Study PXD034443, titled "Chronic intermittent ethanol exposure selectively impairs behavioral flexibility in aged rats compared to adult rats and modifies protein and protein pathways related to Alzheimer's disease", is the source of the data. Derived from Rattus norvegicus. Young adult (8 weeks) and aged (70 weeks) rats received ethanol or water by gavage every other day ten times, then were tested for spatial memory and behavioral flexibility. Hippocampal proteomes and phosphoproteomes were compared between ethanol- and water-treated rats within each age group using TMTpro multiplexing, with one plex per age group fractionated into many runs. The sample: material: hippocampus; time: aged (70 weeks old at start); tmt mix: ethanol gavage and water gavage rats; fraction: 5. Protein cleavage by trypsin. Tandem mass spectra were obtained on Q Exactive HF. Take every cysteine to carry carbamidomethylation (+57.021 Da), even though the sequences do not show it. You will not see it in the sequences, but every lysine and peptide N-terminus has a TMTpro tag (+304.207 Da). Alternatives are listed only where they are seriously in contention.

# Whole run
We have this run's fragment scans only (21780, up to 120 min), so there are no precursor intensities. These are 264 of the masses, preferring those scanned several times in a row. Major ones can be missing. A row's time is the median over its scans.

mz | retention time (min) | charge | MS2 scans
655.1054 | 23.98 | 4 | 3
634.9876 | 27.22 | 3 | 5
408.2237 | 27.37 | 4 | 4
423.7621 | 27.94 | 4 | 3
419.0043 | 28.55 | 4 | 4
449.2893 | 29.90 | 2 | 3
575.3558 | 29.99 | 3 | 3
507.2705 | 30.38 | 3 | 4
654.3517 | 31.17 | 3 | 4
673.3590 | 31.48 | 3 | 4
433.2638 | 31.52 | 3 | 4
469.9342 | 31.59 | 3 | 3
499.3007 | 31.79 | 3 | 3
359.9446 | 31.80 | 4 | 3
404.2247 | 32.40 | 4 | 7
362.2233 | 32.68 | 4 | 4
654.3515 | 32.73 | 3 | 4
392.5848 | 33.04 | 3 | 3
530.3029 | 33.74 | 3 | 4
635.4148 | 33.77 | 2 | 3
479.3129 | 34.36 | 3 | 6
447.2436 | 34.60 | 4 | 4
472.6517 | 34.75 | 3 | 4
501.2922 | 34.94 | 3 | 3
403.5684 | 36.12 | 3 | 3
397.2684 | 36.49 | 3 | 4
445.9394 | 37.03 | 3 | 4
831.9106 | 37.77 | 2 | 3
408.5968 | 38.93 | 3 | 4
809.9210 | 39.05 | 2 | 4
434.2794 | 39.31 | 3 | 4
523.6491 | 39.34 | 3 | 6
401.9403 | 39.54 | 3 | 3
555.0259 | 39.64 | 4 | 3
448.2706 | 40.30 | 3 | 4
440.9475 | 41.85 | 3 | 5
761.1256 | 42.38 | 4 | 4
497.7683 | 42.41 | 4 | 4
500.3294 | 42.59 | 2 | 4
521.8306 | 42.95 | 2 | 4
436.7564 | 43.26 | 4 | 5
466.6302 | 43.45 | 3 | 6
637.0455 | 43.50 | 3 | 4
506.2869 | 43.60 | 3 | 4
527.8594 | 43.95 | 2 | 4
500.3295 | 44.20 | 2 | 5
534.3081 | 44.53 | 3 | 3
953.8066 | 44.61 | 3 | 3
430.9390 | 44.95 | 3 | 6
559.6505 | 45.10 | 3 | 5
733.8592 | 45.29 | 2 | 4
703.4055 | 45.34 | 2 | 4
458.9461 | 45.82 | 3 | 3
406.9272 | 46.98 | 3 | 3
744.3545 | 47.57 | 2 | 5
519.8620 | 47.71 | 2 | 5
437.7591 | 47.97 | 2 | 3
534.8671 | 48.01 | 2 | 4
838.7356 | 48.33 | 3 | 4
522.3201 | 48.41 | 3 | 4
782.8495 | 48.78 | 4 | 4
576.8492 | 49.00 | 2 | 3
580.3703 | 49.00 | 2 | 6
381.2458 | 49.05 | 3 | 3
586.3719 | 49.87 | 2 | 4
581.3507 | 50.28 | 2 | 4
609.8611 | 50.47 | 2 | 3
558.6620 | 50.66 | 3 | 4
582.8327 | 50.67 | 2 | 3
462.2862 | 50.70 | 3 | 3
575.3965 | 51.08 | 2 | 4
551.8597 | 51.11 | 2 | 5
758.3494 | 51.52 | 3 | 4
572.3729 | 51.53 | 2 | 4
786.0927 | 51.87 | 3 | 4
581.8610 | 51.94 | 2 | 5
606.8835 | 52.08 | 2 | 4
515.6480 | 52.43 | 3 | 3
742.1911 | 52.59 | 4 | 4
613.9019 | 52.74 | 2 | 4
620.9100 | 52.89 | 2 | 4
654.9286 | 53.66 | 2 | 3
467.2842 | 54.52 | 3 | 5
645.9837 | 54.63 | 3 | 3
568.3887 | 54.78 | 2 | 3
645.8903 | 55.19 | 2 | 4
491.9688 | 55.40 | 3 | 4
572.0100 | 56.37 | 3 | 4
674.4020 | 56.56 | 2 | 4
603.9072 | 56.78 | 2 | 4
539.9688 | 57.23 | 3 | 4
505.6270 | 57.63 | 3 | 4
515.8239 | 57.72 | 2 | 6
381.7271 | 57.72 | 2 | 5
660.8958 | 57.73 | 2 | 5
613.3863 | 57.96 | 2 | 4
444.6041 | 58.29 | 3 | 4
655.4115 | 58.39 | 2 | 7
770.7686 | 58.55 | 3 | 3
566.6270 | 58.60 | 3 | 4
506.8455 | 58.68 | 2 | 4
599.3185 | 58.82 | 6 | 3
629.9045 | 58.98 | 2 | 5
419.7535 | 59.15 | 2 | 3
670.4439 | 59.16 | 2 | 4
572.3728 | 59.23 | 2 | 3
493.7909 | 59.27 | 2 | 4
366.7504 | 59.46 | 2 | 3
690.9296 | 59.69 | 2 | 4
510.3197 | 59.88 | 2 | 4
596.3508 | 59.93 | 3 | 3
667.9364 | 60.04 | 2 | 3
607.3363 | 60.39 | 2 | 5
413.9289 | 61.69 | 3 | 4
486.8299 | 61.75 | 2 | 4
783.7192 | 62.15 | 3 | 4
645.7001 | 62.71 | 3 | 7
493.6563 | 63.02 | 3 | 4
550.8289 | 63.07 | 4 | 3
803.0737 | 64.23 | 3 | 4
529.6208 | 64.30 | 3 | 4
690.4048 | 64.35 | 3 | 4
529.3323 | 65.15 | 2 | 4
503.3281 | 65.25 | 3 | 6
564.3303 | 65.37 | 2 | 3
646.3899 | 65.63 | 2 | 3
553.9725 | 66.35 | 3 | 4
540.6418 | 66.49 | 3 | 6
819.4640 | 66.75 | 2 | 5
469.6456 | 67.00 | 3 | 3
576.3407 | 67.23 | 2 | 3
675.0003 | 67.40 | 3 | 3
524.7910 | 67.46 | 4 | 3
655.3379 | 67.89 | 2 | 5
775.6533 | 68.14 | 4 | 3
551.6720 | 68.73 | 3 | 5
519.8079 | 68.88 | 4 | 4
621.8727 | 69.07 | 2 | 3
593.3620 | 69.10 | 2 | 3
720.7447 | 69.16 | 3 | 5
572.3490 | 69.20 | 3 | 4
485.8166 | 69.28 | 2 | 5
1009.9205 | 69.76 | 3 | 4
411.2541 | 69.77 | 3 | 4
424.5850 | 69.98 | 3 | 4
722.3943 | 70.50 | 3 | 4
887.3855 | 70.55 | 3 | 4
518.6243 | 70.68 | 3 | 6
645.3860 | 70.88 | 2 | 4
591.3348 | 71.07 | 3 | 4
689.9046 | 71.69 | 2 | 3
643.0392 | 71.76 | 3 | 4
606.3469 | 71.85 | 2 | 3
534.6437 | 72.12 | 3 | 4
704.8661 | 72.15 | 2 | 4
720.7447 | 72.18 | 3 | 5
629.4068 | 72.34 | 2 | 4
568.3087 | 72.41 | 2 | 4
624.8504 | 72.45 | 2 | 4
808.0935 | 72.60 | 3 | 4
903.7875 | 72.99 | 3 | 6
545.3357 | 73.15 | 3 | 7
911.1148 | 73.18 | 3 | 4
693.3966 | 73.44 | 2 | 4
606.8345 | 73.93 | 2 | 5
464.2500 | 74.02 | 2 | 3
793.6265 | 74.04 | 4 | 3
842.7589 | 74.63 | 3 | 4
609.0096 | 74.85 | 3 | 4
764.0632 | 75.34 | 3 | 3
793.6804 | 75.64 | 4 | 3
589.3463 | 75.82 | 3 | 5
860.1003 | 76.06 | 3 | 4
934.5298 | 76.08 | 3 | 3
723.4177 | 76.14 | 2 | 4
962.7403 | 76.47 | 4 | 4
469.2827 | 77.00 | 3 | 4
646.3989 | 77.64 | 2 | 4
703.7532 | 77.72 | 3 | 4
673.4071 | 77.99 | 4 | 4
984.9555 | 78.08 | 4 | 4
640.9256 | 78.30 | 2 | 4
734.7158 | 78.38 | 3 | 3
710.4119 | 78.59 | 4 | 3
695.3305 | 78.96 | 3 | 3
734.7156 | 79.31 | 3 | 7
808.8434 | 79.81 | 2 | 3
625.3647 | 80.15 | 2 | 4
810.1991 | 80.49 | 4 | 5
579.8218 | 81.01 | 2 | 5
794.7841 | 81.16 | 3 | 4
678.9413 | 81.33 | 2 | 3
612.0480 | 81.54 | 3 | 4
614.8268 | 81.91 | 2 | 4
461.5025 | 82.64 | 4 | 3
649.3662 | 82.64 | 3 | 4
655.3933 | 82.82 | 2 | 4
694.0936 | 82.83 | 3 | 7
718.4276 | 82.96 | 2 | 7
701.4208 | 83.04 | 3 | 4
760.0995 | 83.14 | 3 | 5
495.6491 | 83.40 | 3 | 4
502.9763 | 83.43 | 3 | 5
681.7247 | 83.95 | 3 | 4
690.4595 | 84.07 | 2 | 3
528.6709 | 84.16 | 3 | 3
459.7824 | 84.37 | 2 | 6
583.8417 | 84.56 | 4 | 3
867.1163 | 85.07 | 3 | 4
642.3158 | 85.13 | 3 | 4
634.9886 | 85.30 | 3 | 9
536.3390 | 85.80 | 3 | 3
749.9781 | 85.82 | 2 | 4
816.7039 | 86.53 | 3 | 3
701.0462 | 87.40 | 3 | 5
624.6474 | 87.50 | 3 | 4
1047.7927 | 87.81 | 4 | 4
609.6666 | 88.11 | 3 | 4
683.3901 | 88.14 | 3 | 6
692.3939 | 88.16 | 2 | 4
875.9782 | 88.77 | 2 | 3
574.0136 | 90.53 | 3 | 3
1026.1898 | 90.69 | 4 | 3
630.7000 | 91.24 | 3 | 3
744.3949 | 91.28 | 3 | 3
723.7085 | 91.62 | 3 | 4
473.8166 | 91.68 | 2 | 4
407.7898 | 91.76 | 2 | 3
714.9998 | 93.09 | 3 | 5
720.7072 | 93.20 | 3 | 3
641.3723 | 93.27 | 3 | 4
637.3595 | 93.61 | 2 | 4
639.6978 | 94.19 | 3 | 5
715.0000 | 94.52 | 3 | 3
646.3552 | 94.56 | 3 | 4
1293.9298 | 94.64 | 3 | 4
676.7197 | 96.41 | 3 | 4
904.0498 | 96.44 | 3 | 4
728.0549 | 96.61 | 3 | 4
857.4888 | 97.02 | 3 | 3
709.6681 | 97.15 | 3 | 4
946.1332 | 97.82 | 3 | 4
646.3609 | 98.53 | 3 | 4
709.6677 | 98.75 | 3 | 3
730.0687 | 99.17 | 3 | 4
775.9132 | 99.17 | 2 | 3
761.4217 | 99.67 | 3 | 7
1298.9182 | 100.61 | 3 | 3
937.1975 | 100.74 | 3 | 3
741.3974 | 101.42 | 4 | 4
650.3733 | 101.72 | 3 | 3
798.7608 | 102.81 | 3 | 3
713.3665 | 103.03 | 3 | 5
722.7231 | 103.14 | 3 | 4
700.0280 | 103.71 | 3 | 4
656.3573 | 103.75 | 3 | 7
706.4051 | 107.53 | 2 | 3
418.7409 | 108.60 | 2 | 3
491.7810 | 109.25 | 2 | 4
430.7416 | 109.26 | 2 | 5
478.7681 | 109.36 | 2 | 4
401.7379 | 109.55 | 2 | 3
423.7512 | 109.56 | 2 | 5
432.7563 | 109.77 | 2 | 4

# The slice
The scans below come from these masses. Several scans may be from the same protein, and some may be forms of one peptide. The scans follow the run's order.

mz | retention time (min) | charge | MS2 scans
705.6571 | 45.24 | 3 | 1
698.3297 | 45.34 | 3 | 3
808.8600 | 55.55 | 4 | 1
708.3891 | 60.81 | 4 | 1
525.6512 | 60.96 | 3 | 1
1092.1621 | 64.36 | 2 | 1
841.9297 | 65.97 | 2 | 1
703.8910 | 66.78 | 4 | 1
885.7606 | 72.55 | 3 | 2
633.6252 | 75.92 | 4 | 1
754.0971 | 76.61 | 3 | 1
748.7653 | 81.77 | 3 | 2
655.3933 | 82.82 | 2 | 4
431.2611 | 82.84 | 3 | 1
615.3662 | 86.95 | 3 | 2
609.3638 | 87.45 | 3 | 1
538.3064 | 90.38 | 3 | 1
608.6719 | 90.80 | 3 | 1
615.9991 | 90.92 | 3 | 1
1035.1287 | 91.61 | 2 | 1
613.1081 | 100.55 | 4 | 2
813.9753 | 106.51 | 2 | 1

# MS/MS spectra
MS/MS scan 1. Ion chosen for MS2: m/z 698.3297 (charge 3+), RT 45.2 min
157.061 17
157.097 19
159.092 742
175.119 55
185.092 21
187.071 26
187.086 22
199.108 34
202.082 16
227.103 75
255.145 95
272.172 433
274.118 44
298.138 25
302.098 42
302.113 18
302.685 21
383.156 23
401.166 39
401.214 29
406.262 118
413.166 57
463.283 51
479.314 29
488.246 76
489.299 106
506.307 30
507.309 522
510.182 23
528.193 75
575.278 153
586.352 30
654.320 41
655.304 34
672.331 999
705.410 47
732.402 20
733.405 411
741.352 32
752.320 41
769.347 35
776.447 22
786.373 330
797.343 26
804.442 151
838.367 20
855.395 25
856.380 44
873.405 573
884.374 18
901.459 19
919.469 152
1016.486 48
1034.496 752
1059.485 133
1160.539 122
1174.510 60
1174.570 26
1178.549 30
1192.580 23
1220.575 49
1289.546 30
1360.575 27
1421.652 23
Ranking:
* TTPEADDWSNPSSEPR (0.99)
Assignments:
672.33 y(6)
1034.50 b(7)
159.09 imm W
873.41 y(8)
507.31 b(2)
272.17 y(2)
733.41 b(4)
786.37 y(7)
575.28 y(5)
919.47 b(6)
804.44 b(5)
1059.49 y(9)
406.26 b(1)
489.30 b(2)-18
255.15 y(2)-17
488.25 y(4)
227.10 int(PE)
528.19 int(PEADD)
1174.51 y(10)
413.17 int(PEAD)
175.12 y(1)
1220.58 b(8)
1016.49 b(7)-18
705.41 a(4)
274.12 int(WS)
856.38 y(8)-17
302.10 int(ADD)
654.32 y(6)-18
401.17 int(PSSE)
769.35 y(7)-17
199.11 int(TP)
655.30 y(6)-17
586.35 b(3)-18
1289.55 y(11)
479.31 a(2)
401.21 y(3)
1360.58 y(12)
187.07 int(AD)
855.40 y(8)-18
298.14 int(PEA)
1192.58 a(8)
1421.65 b(10)
776.45 a(5)
185.09 int(PS)
901.46 b(6)-18
157.10 int(PS-28)
302.11 int(DW)
202.08 int(SN)

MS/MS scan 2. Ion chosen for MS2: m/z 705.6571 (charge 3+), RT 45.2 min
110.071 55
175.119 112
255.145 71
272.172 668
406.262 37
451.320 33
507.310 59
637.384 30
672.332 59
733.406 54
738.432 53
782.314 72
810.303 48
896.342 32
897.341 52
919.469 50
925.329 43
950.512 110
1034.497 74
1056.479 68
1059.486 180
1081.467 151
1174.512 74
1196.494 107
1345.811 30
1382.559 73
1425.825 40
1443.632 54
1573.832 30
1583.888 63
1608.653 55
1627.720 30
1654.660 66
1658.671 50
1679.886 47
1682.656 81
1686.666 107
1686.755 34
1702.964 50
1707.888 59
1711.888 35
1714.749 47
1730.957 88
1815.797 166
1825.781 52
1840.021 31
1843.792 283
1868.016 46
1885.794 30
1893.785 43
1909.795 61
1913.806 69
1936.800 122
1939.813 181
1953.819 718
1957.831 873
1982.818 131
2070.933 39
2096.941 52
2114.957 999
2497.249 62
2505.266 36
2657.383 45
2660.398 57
Compared with scan 1, this peptide measures about 21.98 Da heavier. Recurring here: that scan's b(1), b(2), b(4), b(6), y(1), y(2), y(6) and y(9). Shifted by that mass: scan 1's b(7) to 1056.48, b(10) to 1443.63, y(10) to 1196.49, y(12) to 1382.56.
Ranking:
* TTPEADDWSNPSSEPR plus a sodium ion in place of a proton (+21.982 Da), site not determined (0.90)
Assignments:
2114.96 p
272.17 y(2)
1843.79 b(14)
1059.49 y(9)
1815.80 a(14)
175.12 y(1)
1196.49 y(10)
1382.56 y(12)
255.15 y(2)-17
1056.48 b(7)
672.33 y(6)
507.31 b(2)
1608.65 y(14)
1443.63 b(10)
733.41 b(4)
1825.78 b(14)-18
919.47 b(6)
1714.75 b(13)
406.26 b(1)
1686.76 a(13)
1627.72 b(12)

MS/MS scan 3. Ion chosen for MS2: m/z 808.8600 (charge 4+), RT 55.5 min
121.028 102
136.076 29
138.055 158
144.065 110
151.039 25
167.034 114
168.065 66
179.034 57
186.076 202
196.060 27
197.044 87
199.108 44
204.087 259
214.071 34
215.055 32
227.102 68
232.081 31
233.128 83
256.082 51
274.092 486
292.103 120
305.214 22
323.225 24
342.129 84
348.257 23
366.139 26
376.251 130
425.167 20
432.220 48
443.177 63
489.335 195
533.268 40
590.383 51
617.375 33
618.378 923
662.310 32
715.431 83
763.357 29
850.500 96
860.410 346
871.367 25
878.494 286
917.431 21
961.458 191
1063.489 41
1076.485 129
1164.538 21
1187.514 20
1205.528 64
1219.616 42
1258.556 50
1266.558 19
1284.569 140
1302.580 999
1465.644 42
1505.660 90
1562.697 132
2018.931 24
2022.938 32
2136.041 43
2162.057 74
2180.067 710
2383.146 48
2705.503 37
Ranking: not identified

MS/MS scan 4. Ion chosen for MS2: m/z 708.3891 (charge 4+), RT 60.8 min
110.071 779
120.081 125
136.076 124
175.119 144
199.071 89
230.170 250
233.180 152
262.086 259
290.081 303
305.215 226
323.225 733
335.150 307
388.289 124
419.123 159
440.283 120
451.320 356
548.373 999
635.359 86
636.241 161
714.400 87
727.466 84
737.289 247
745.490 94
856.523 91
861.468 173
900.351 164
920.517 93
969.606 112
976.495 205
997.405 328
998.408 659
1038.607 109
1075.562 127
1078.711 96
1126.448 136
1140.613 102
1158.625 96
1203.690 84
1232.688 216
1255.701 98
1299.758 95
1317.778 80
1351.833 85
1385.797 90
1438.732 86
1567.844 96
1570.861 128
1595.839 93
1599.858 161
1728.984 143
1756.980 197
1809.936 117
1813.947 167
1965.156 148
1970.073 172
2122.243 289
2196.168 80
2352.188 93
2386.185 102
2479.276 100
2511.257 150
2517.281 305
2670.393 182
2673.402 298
Ranking:
* M(ox)LINQHTLLFGGDTNPAHPK with an M+2 precursor (0.50)
* anything else (0.50)
Assignments:
548.37 y(2)
110.07 imm H
451.32 y(1)
305.22 cleaved tag
1570.86 b(11)-18
120.08 imm F
1140.61 b(7)-18
1158.63 b(7)
920.52 b(5)
856.52 b(5)-64

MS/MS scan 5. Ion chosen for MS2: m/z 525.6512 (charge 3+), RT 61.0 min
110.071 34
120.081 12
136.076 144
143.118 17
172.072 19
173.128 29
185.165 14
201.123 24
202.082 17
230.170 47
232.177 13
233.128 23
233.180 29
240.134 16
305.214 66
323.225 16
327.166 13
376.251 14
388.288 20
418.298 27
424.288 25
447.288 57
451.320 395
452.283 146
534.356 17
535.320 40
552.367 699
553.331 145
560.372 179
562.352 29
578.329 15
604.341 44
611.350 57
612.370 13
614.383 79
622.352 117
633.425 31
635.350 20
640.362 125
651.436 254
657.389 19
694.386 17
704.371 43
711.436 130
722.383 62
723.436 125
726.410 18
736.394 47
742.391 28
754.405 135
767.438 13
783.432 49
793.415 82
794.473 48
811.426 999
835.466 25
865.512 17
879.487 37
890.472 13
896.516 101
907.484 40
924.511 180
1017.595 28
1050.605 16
Ranking:
* FTSNGLVTK (0.99)
Assignments:
811.43 b(5)
552.37 y(2)
451.32 y(1)
651.44 y(3)
924.51 b(6)
452.28 b(1)
553.33 b(2)
754.41 b(4)
640.36 b(3)
622.35 b(3)-18
896.52 a(6)
793.42 b(5)-18
305.21 cleaved tag
783.43 a(5)
736.39 b(4)-18
907.48 b(6)-17
535.32 b(2)-18
633.43 y(3)-18
173.13 int(VT-28)
424.29 a(1)
201.12 int(VT)
172.07 int(NG)
726.41 a(4)
534.36 y(2)-18
202.08 int(SN)
612.37 a(3)
120.08 imm F

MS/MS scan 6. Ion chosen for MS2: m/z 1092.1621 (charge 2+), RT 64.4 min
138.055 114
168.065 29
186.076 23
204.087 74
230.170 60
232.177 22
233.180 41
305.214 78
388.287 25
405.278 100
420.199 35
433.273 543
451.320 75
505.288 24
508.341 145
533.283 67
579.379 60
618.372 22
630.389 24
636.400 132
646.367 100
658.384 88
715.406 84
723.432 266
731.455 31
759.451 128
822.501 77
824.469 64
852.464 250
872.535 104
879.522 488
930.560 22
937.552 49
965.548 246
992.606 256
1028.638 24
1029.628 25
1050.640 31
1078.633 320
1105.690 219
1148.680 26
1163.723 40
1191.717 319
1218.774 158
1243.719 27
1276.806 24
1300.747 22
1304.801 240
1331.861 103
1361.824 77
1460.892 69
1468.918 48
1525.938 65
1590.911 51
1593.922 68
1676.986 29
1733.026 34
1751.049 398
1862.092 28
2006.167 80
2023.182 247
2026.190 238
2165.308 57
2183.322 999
Ranking:
* QPQGHLLLIGVSGAGK (0.99)
Assignments:
2183.32 p
433.27 b(1)
879.52 y(7)
1751.05 y(15)
1078.63 b(7)
1191.72 b(8)
723.43 y(5)
992.61 y(8)
852.46 b(5)
965.55 b(6)
1304.80 b(9)
1105.69 y(9)
1218.77 y(10)
508.34 y(2)
636.40 y(4)
1331.86 y(11)
405.28 a(1)
646.37 int(PQGHLL)
658.38 b(3)
715.41 b(4)
305.21 cleaved tag
822.50 y(6)
1361.82 b(10)
451.32 y(1)
1460.89 b(11)
533.28 int(PQGHL)
1525.94 y(13)
824.47 a(5)
579.38 y(3)
937.55 a(6)
1468.92 y(12)
1163.72 a(8)
420.20 int(PQGH)
1050.64 a(7)
1276.81 a(9)
630.39 a(3)

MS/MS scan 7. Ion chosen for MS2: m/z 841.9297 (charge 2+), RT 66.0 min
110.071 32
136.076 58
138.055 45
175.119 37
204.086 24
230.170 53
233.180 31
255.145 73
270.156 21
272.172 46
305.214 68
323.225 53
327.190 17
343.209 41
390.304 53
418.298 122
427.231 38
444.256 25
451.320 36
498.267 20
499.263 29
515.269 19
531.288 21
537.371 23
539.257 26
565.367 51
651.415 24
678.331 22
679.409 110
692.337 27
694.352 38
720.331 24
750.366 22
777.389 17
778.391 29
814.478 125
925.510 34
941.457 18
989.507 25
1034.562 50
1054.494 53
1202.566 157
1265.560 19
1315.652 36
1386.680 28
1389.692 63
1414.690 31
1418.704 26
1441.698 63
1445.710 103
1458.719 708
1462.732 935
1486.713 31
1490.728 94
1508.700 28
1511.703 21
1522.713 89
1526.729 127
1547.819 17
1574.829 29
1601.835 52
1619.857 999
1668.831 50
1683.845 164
Ranking:
* LFNYM(ox)YSTAPR (0.99)
Assignments:
418.30 b(1)
679.41 b(3)
1490.73 b(10)-18
255.15 y(2)-17
305.21 cleaved tag
136.08 imm Y
1054.49 y(9)-64
390.30 a(1)
565.37 b(2)
272.17 y(2)
343.21 y(3)
427.23 y(4)-17
694.35 y(6)
175.12 y(1)
925.51 b(5)-64
989.51 b(5)
444.26 y(4)
651.42 a(3)
537.37 a(2)
531.29 y(5)
1265.56 y(10)
777.39 y(7)-64

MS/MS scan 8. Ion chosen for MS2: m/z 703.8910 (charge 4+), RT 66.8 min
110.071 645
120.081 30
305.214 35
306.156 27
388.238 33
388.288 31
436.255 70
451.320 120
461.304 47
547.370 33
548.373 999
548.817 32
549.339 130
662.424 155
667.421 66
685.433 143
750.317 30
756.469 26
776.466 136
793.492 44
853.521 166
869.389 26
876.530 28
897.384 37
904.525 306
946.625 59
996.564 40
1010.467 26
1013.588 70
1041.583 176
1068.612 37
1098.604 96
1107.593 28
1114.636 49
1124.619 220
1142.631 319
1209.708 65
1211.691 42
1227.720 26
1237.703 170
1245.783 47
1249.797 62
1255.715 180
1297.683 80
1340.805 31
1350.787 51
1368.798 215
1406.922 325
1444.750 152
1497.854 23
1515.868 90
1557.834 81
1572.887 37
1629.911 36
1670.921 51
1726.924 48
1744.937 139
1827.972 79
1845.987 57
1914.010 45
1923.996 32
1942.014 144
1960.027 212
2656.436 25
Ranking:
* MLINQHTLLFGGDTNPAHPK (0.99)
Assignments:
548.37 y(2)
110.07 imm H
1142.63 b(7)
904.53 b(5)
1124.62 b(7)-18
1368.80 b(9)
1960.03 b(15)
1255.72 b(8)
1041.58 b(6)
1237.70 b(8)-18
853.52 y(5)
662.42 b(3)
1444.75 y(11)
1942.01 b(15)-18
685.43 y(3)
1744.94 b(13)
776.47 b(4)
549.34 b(2)
451.32 y(1)
1515.87 b(10)
1557.83 y(12)
1297.68 y(10)
1827.97 b(14)-18
436.26 b(1)
1013.59 a(6)
667.42 y(3)-18
1845.99 b(14)
1350.79 b(9)-18
1670.92 y(13)
1114.64 a(7)
1726.92 b(13)-18
1572.89 b(11)
1068.61 y(7)
1629.91 b(12)
305.21 cleaved tag
1340.81 a(9)
120.08 imm F
876.53 a(5)
306.16 int(PAH)
756.47 y(4)
1227.72 a(8)
1497.85 b(10)-18

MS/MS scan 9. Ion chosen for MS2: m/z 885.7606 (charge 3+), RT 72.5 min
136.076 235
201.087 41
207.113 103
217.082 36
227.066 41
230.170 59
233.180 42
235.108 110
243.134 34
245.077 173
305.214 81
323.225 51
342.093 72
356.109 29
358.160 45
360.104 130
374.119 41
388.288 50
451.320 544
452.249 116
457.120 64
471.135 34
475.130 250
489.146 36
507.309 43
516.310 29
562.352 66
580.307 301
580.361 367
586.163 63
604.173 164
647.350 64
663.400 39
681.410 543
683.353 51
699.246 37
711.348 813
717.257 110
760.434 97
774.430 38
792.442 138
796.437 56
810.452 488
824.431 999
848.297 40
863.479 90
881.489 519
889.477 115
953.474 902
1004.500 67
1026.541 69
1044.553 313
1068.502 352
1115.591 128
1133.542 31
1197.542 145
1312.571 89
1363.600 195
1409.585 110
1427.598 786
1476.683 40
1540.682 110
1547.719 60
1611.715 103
Ranking:
* M(ox)QMLEDEDDLAYAETEK (0.99)
Assignments:
824.43 b(4)
953.47 b(5)
711.35 b(3)
1427.60 b(9)
451.32 y(1)
681.41 y(3)
881.49 y(5)
810.45 y(4)
580.36 y(2)
1068.50 b(6)
1044.55 y(6)
580.31 b(2)
475.13 int(DEDD)
136.08 imm Y
1363.60 b(9)-64
245.08 int(ED)
1197.54 b(7)
792.44 y(4)-18
360.10 int(DED)
1115.59 y(7)
452.25 b(1)
889.48 b(5)-64
235.11 int(AY)
1540.68 b(10)
1409.59 b(9)-18
207.11 int(AY-28)
1611.72 b(11)
760.43 b(4)-64
863.48 y(5)-18
1312.57 b(8)
305.21 cleaved tag
342.09 int(DED-18)
1026.54 y(6)-18
1004.50 b(6)-64
562.35 y(2)-18
647.35 b(3)-64
1547.72 b(11)-64
796.44 a(4)
683.35 a(3)
358.16 int(LED)
201.09 int(AE)
374.12 int(EDE)
227.07 int(ED-18)
1476.68 b(10)-64
663.40 y(3)-18
489.15 int(EDED)
217.08 int(ED-28)
243.13 int(LE)
1133.54 b(7)-64
356.11 int(EDE-18)
516.31 b(2)-64

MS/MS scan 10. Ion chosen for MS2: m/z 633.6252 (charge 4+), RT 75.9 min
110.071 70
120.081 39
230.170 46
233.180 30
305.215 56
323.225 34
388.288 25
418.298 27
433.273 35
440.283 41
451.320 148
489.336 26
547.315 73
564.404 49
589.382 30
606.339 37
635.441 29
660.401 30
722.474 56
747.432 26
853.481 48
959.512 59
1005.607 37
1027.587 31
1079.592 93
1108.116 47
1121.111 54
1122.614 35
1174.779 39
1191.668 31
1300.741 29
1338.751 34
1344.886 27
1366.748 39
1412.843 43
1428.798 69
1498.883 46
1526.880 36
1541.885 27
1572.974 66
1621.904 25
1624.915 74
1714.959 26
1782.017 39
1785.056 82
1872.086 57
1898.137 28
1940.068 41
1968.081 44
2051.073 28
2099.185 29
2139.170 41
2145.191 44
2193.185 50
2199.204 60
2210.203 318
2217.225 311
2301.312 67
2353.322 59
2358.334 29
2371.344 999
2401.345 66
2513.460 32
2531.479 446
Ranking: not identified

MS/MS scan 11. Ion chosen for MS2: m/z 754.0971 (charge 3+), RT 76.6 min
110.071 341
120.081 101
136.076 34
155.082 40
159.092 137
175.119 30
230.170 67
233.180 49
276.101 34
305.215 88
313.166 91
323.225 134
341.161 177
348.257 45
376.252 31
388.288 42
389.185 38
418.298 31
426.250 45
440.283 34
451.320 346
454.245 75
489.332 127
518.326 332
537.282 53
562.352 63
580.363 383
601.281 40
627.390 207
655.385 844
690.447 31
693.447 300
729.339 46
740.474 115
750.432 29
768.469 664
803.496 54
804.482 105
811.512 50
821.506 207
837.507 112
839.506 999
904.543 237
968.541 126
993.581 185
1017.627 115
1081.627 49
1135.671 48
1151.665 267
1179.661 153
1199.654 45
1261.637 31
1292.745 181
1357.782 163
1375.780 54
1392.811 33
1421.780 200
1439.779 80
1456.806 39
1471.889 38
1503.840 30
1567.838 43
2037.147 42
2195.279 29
Ranking:
* NVHLAPGWLM(ox)QLEK (0.99)
Assignments:
839.51 b(5)
655.39 b(3)
768.47 b(4)
580.36 y(2)
451.32 y(1)
110.07 imm H
518.33 b(2)
693.45 y(3)
1151.67 a(8)
904.54 y(5)-64
627.39 a(3)
821.51 y(4)
1421.78 y(9)
993.58 b(7)
1292.75 b(9)
341.16 int(PGW)
1357.78 y(9)-64
1179.66 b(8)
159.09 imm W
968.54 y(5)
740.47 a(4)
1017.63 y(6)-64
804.48 y(4)-17
305.22 cleaved tag
1439.78 b(10)
454.25 int(PGWL)
562.35 y(2)-18
1375.78 b(10)-64
803.50 y(4)-18
811.51 a(5)
1081.63 y(6)
729.34 int(PGWLM(ox)Q)
1567.84 b(11)
155.08 int(PG)
601.28 int(PGWLM(ox))
389.19 int(LM(ox)Q)
276.10 int(M(ox)Q)
1503.84 b(11)-64

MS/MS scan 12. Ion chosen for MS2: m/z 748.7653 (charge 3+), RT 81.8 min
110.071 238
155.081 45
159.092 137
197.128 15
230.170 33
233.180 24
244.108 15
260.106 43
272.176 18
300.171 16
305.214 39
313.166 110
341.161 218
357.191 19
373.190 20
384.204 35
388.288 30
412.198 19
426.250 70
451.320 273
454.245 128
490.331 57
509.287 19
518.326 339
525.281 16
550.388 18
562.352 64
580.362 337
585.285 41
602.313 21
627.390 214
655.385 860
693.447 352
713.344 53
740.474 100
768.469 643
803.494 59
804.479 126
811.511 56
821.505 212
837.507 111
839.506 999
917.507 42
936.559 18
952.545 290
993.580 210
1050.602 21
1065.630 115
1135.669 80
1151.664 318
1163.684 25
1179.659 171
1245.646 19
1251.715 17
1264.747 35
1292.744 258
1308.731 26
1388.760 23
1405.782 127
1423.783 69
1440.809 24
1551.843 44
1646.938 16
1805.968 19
Relative to scan 11, the neutral mass is about 16.00 Da lighter. The peaks in common include scan 11's b(5), b(7), b(8), b(9), y(1), y(2), y(3) and y(4). Moved by the same mass: scan 11's b(10) to 1423.78, b(11) to 1551.84, y(5) to 952.55, y(6) to 1065.63, y(9) to 1405.78.
Ranking:
* NVHLAPGWLMQLEK (0.99)
Assignments:
839.51 b(5)
655.39 b(3)
768.47 b(4)
693.45 y(3)
518.33 b(2)
580.36 y(2)
1151.66 a(8)
952.55 y(5)
451.32 y(1)
1292.74 b(9)
110.07 imm H
341.16 int(PGW)
627.39 a(3)
821.51 y(4)
993.58 b(7)
1179.66 b(8)
159.09 imm W
454.25 int(PGWL)
1405.78 y(9)
804.48 y(4)-17
1065.63 y(6)
740.47 a(4)
1423.78 b(10)
562.35 y(2)-18
803.49 y(4)-18
490.33 a(2)
811.51 a(5)
713.34 int(PGWLMQ)
155.08 int(PG)
1551.84 b(11)
260.11 int(MQ)
585.29 int(PGWLM)
305.21 cleaved tag
1264.75 a(9)
1308.73 y(8)
1388.76 y(9)-17
373.19 int(LMQ)
412.20 int(APGW)
357.19 int(GWL)
272.18 int(WL-28)
936.56 b(6)
1251.72 y(7)
300.17 int(WL)
244.11 int(GW)

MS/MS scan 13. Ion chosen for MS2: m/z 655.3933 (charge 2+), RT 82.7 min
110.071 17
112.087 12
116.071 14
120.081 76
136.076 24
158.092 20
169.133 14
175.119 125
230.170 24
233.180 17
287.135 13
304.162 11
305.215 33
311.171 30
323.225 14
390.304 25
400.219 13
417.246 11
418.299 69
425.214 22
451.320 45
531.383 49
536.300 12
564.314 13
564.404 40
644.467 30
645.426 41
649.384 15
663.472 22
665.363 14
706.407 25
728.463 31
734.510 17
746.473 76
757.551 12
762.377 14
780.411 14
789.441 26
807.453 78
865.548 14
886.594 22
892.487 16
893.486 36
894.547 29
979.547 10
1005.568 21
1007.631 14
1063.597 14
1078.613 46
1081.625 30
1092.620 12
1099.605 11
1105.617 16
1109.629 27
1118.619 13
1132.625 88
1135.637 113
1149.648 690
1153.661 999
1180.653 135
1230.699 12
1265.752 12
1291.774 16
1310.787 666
Ranking:
* LLNTFLER (0.90)
Assignments:
175.12 y(1)
746.47 b(4)
120.08 imm F
418.30 b(1)
531.38 b(2)
645.43 b(3)
305.22 cleaved tag
728.46 b(4)-18
390.30 a(1)
158.09 y(1)-17
892.49 y(7)
762.38 y(6)-17
665.36 y(5)
287.14 y(2)-17
564.31 y(4)
400.22 y(3)-17
112.09 imm R-17
417.25 y(3)
304.16 y(2)

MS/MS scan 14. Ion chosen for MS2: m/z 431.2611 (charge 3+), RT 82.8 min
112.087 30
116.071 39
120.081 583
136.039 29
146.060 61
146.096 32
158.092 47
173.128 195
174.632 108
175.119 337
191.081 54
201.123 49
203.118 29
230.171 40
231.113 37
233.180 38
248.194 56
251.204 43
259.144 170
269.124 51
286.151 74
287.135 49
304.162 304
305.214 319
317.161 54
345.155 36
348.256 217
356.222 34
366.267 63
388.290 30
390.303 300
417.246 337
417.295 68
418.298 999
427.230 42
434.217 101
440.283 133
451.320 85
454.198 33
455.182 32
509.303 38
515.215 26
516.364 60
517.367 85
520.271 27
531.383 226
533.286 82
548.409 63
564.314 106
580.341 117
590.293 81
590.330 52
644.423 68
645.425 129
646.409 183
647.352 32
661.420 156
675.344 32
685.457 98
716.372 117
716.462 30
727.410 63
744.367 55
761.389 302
Against scan 13, the neutral mass is about 18.01 Da lighter. The peaks in common include that scan's b(1), b(2), b(3), y(1), y(2), y(3) and y(4). Shifted by that mass: scan 13's y(5) to 647.35.
Ranking:
* LLNT(-h2o)FLER (0.90)
Assignments:
418.30 b(1)
120.08 imm F
175.12 y(1)
417.25 y(3)
305.21 cleaved tag
304.16 y(2)
761.39 y(6)
390.30 a(1)
531.38 b(2)
645.43 b(3)
564.31 y(4)
286.15 y(2)-18
744.37 y(6)-17
287.14 y(2)-17
158.09 y(1)-17
231.11 int(T(-h2o)F)
345.16 int(NT(-h2o)F)
647.35 y(5)
112.09 imm R-17
203.12 int(T(-h2o)F-28)

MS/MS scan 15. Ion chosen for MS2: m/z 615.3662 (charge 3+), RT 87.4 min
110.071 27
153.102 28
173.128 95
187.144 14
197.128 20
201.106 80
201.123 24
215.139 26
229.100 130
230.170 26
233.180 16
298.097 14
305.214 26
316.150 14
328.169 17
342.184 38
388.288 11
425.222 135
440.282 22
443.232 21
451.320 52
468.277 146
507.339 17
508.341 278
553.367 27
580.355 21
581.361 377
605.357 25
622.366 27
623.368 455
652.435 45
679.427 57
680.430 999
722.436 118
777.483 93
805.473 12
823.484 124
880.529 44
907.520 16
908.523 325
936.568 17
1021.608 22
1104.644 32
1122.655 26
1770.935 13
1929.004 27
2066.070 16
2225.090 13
Ranking:
* YIVPMITVDGK (0.99)
Assignments:
680.43 b(3)
623.37 y(3)
581.36 b(2)
908.52 b(5)
508.34 y(2)
468.28 b(1)
229.10 int(PM)
823.48 y(5)
722.44 y(4)
173.13 int(TV-28)
777.48 b(4)
201.11 int(PM-28)
451.32 y(1)
652.44 a(3)
880.53 a(5)
342.18 int(PMI)
1104.64 b(7)-18
553.37 a(2)
1122.66 b(7)
305.21 cleaved tag
215.14 int(IT)
605.36 y(3)-18
201.12 int(TV)
1021.61 b(6)
440.28 a(1)
443.23 int(PMIT)
197.13 int(VP)
328.17 int(VPM)
936.57 y(6)
187.14 int(IT-28)
316.15 int(TVD)
805.47 y(5)-18

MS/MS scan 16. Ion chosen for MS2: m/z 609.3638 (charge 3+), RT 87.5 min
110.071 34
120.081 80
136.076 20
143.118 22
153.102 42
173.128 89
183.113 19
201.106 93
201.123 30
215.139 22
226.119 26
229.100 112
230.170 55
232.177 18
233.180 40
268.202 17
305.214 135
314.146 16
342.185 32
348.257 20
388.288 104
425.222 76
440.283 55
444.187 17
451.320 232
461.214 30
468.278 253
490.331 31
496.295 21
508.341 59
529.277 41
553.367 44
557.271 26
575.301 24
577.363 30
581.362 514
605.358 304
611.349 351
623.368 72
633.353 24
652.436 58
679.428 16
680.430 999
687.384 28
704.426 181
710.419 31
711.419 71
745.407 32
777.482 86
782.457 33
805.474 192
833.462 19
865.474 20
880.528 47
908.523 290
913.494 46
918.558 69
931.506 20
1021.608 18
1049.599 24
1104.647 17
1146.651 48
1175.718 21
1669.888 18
Relative to scan 15, the neutral mass is about 18.01 Da lighter. Shared peaks include scan 15's b(1), b(2), b(3), b(4), b(5), b(6), y(1) and y(2). Moved by the same mass: scan 15's y(3) to 605.36, y(4) to 704.43, y(5) to 805.47, y(6) to 918.56.
Ranking:
* YIVPMITVD(-h2o)GK (0.85)
* anything else (0.15)
Assignments:
680.43 b(3)
581.36 b(2)
605.36 y(3)
908.52 b(5)
468.28 b(1)
451.32 y(1)
805.47 y(5)
704.43 y(4)
305.21 cleaved tag
229.10 int(PM)
201.11 int(PM-28)
173.13 int(TV-28)
777.48 b(4)
623.37 y(9)(2+)
918.56 y(6)
508.34 y(2)
652.44 a(3)
440.28 a(1)
1146.65 y(8)
880.53 a(5)
553.37 a(2)
342.19 int(PMI)
490.33 y(2)-18
201.12 int(TV)
1049.60 y(7)
215.14 int(IT)
136.08 imm Y
183.11 int(TV-18)
1021.61 b(6)
1104.65 b(7)-18

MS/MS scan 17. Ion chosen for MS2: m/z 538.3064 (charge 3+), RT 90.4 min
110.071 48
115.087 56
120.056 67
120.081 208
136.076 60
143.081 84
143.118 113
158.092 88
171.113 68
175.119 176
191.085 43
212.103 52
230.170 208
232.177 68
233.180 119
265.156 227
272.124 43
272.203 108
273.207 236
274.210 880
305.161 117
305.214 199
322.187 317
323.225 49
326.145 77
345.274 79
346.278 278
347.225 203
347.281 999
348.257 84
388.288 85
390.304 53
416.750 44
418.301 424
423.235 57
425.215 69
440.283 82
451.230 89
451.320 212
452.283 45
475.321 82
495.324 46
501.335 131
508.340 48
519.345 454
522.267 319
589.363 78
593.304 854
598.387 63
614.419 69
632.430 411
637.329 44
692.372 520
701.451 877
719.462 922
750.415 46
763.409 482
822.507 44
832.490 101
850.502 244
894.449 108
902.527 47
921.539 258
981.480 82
Ranking:
* LTLSMAVAAEFR (0.99)
Assignments:
719.46 b(4)
701.45 b(4)-18
593.30 y(5)
692.37 y(6)
763.41 y(7)
519.35 b(2)
418.30 b(1)
632.43 b(3)
522.27 y(4)
322.19 y(2)
921.54 b(6)
850.50 b(5)
120.08 imm F
305.21 cleaved tag
175.12 y(1)
501.34 b(2)-18
305.16 y(2)-17
143.12 int(AV-28)
894.45 y(8)
832.49 b(5)-18
451.23 y(3)
158.09 y(1)-17
143.08 int(AA)
981.48 y(9)
614.42 b(3)-18
171.11 int(AV)
115.09 int(AA-28)
390.30 a(1)
822.51 a(5)
272.12 int(AAE)

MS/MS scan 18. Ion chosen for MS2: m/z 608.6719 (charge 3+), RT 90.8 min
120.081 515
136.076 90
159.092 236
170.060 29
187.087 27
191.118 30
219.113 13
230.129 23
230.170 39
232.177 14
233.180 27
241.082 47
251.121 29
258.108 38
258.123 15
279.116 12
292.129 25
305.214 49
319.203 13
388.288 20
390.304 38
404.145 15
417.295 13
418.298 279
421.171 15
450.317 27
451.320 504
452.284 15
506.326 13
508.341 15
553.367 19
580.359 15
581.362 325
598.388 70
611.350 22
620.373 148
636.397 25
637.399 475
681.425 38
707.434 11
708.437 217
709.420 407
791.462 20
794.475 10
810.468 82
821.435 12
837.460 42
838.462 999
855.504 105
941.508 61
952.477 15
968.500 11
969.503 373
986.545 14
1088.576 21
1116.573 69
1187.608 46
Ranking:
* LYQEMFAWK (0.99)
Assignments:
838.46 b(4)
120.08 imm F
451.32 y(1)
637.40 y(2)
709.42 b(3)
969.50 b(5)
581.36 b(2)
418.30 b(1)
159.09 imm W
708.44 y(3)
620.37 y(2)-17
855.50 y(4)
136.08 imm Y
810.47 a(4)
1116.57 b(6)
941.51 a(5)
305.21 cleaved tag
1187.61 b(7)
681.43 a(3)
258.11 int(QE)
390.30 a(1)
191.12 int(FA-28)
251.12 int(MF-28)
292.13 int(YQ)
230.13 int(AW-28)
1088.58 a(6)
553.37 a(2)
258.12 int(AW)
952.48 b(5)-17
421.17 int(YQE)
986.55 y(5)
319.20 y(2)(2+)
219.11 int(FA)
279.12 int(MF)
821.44 b(4)-17

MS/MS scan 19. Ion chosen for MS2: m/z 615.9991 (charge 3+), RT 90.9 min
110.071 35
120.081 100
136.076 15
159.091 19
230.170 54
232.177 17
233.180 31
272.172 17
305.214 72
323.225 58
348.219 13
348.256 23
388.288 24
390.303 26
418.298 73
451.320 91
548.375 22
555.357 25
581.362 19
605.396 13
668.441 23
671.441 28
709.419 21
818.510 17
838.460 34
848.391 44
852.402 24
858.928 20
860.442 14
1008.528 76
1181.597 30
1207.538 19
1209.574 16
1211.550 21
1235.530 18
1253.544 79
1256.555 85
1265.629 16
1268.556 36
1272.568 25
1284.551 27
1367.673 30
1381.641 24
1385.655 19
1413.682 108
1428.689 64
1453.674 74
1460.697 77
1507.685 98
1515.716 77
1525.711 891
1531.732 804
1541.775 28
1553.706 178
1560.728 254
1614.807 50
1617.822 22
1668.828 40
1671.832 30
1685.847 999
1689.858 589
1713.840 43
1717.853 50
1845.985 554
Ranking:
* LYQEMFAWK, carrying a sodium ion in place of a proton (+21.982 Da) at an undetermined site (0.40)
* anything else (0.60)
Assignments:
1845.99 p
120.08 imm F
451.32 y(1)
418.30 b(1)
305.21 cleaved tag
1428.69 y(8)
390.30 a(1)
709.42 b(3)
159.09 imm W
581.36 b(2)
1265.63 y(7)
136.08 imm Y
860.44 b(4)

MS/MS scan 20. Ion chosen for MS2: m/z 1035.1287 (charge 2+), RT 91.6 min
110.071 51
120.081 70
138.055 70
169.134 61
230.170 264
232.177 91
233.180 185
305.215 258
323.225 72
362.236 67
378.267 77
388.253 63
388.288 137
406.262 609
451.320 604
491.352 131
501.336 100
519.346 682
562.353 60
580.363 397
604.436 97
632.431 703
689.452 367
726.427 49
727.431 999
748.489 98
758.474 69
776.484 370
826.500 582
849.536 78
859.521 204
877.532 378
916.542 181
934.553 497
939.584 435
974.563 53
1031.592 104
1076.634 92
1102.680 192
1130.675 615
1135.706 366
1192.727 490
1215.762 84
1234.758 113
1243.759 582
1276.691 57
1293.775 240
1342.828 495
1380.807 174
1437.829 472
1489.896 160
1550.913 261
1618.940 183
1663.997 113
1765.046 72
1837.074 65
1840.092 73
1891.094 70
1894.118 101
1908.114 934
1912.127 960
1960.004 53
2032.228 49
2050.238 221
Ranking:
* TILGSTGPVLVFEK (0.99)
Assignments:
727.43 y(3)
632.43 b(3)
519.35 b(2)
1130.68 b(9)
406.26 b(1)
451.32 y(1)
826.50 y(4)
1243.76 b(10)
934.55 b(7)
1342.83 b(11)
1192.73 y(8)
1437.83 y(11)
939.58 y(5)
580.36 y(2)
877.53 b(6)
776.48 b(5)
689.45 b(4)
1135.71 y(7)
1550.91 y(12)
305.22 cleaved tag
1293.78 y(9)
859.52 b(6)-18
1102.68 a(9)
1618.94 b(13)
916.54 b(7)-18
1380.81 y(10)
1489.90 b(12)
491.35 a(2)
1664.00 y(13)
501.34 b(2)-18
748.49 a(5)
604.44 a(3)
1215.76 a(10)
849.54 a(6)
378.27 a(1)
120.08 imm F
758.47 b(5)-18
562.35 y(2)-18

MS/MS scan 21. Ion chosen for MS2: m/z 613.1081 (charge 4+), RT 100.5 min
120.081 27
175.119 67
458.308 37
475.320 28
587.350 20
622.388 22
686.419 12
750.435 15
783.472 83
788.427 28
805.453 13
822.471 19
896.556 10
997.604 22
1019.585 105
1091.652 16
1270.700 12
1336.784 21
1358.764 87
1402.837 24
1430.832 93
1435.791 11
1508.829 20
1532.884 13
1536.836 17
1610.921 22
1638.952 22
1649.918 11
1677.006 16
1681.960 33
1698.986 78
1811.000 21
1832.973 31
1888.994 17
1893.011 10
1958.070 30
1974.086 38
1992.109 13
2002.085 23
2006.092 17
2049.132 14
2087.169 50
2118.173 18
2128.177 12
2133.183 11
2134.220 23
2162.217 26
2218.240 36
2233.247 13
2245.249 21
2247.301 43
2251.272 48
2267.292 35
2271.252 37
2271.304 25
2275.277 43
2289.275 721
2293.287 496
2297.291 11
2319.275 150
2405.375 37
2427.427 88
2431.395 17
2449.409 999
Ranking:
* GIFEALRPLETLPVEGLIR plus a sodium ion in place of a proton (+21.982 Da), site not determined (0.90)
Assignments:
2449.41 p
1358.76 y(12)
783.47 y(7)
1698.99 y(15)
175.12 y(1)
1974.09 b(15)-18
458.31 y(4)
1681.96 y(15)-17
1958.07 y(17)-17
475.32 b(2)
120.08 imm F
2162.22 b(17)
2134.22 a(17)
622.39 b(3)
1610.92 y(14)-17
997.60 y(9)
1811.00 y(16)-17
587.35 y(5)
822.47 b(5)
1536.84 b(11)-17
1091.65 b(7)
2049.13 b(16)
1992.11 b(15)
686.42 y(6)
1435.79 b(10)-17
1649.92 b(12)-17
896.56 y(8)

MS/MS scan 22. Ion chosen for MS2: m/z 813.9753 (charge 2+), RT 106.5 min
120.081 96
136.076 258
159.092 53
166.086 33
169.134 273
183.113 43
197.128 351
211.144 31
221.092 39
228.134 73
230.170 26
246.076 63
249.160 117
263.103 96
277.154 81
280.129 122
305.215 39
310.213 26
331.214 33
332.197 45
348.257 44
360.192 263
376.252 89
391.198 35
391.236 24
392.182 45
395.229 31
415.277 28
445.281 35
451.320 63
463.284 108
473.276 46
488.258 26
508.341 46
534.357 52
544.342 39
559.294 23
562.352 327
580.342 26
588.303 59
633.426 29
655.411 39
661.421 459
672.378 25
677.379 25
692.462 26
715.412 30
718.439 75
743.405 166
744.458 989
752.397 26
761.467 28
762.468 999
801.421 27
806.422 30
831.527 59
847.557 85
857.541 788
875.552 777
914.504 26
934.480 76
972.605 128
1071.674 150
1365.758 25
Ranking:
* ASVVTLPVYLNF (0.99)
Assignments:
762.47 b(5)
744.46 b(5)-18
857.54 b(6)-18
875.55 b(6)
661.42 b(4)
197.13 int(PV)
562.35 b(3)
169.13 int(PV-28)
360.19 int(PVY)
136.08 imm Y
1071.67 b(8)
972.61 b(7)
280.13 y(2)
249.16 int(YL-28)
463.28 b(2)
263.10 y(2)-17
120.08 imm F
376.25 b(1)
847.56 a(6)
277.15 int(YL)
228.13 int(LN)
534.36 a(3)
473.28 int(LPVY)
348.26 a(1)
305.22 cleaved tag
544.34 b(3)-18
391.20 int(YLN)
166.09 y(1)
211.14 int(LP)
633.43 a(4)
752.40 y(6)
310.21 int(LPV)

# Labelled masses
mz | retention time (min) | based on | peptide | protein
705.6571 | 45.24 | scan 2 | TTPEADDWSNPSSEPR with a sodium ion in place of a proton (+21.982 Da) (unlocalised) | Pdk3
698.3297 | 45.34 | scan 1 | TTPEADDWSNPSSEPR | Pdk3
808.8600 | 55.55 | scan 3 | not assigned | -
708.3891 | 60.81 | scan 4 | M(ox)LINQHTLLFGGDTNPAHPK with an M+2 precursor (uncertain) | Pdk3, if the peptide is right
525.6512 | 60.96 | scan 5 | FTSNGLVTK | Dync1h1
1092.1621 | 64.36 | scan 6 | QPQGHLLLIGVSGAGK | Dync1h1
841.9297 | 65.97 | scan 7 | LFNYM(ox)YSTAPR | Pdk3
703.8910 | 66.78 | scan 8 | MLINQHTLLFGGDTNPAHPK | Pdk3
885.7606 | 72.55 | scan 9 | M(ox)QMLEDEDDLAYAETEK | Dync1h1
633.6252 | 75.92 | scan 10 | not assigned | -
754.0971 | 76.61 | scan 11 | NVHLAPGWLM(ox)QLEK | Dync1h1
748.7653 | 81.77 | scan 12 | NVHLAPGWLMQLEK | Dync1h1
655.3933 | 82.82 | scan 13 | LLNTFLER | Dync1h1
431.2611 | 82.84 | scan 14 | LLNT(-h2o)FLER | Dync1h1
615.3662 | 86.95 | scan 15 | YIVPMITVDGK | Akr1a1
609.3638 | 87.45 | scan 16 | YIVPMITVD(-h2o)GK | Akr1a1
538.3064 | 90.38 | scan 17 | LTLSMAVAAEFR | Purb
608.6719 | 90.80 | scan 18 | LYQEMFAWK | Dync1h1
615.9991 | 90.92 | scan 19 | LYQEMFAWK with a sodium ion in place of a proton (+21.982 Da) (unlocalised) (only a guess) | Dync1h1, if the peptide is right
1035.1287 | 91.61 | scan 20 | TILGSTGPVLVFEK | Slc4a10 (or a close relative)
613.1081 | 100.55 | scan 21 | GIFEALRPLETLPVEGLIR and a sodium ion in place of a proton (+21.982 Da), position not fixed by the fragments | Dync1h1
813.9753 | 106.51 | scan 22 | ASVVTLPVYLNF | Dync1h1

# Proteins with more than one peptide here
- Scans 1, 2, 7 and 8: 3 peptides of Protein-serine/threonine kinase (Pdk3, A6IPZ9). These scans cover residues 163-182, 300-310 and 382-397 of its 415 residues. Scan 4 may belong here too.
- Scans 5, 6, 9, 11, 12, 13, 14, 18, 21 and 22: 8 peptides of Cytoplasmic dynein 1 heavy chain 1 (Dync1h1, P38650). These scans cover residues 980-988, 2425-2433, 2803-2821, 2926-2941, 4096-4109, 4262-4269, 4344-4360 and 4600-4611 of its 4644 residues. Scan 19 may belong here too.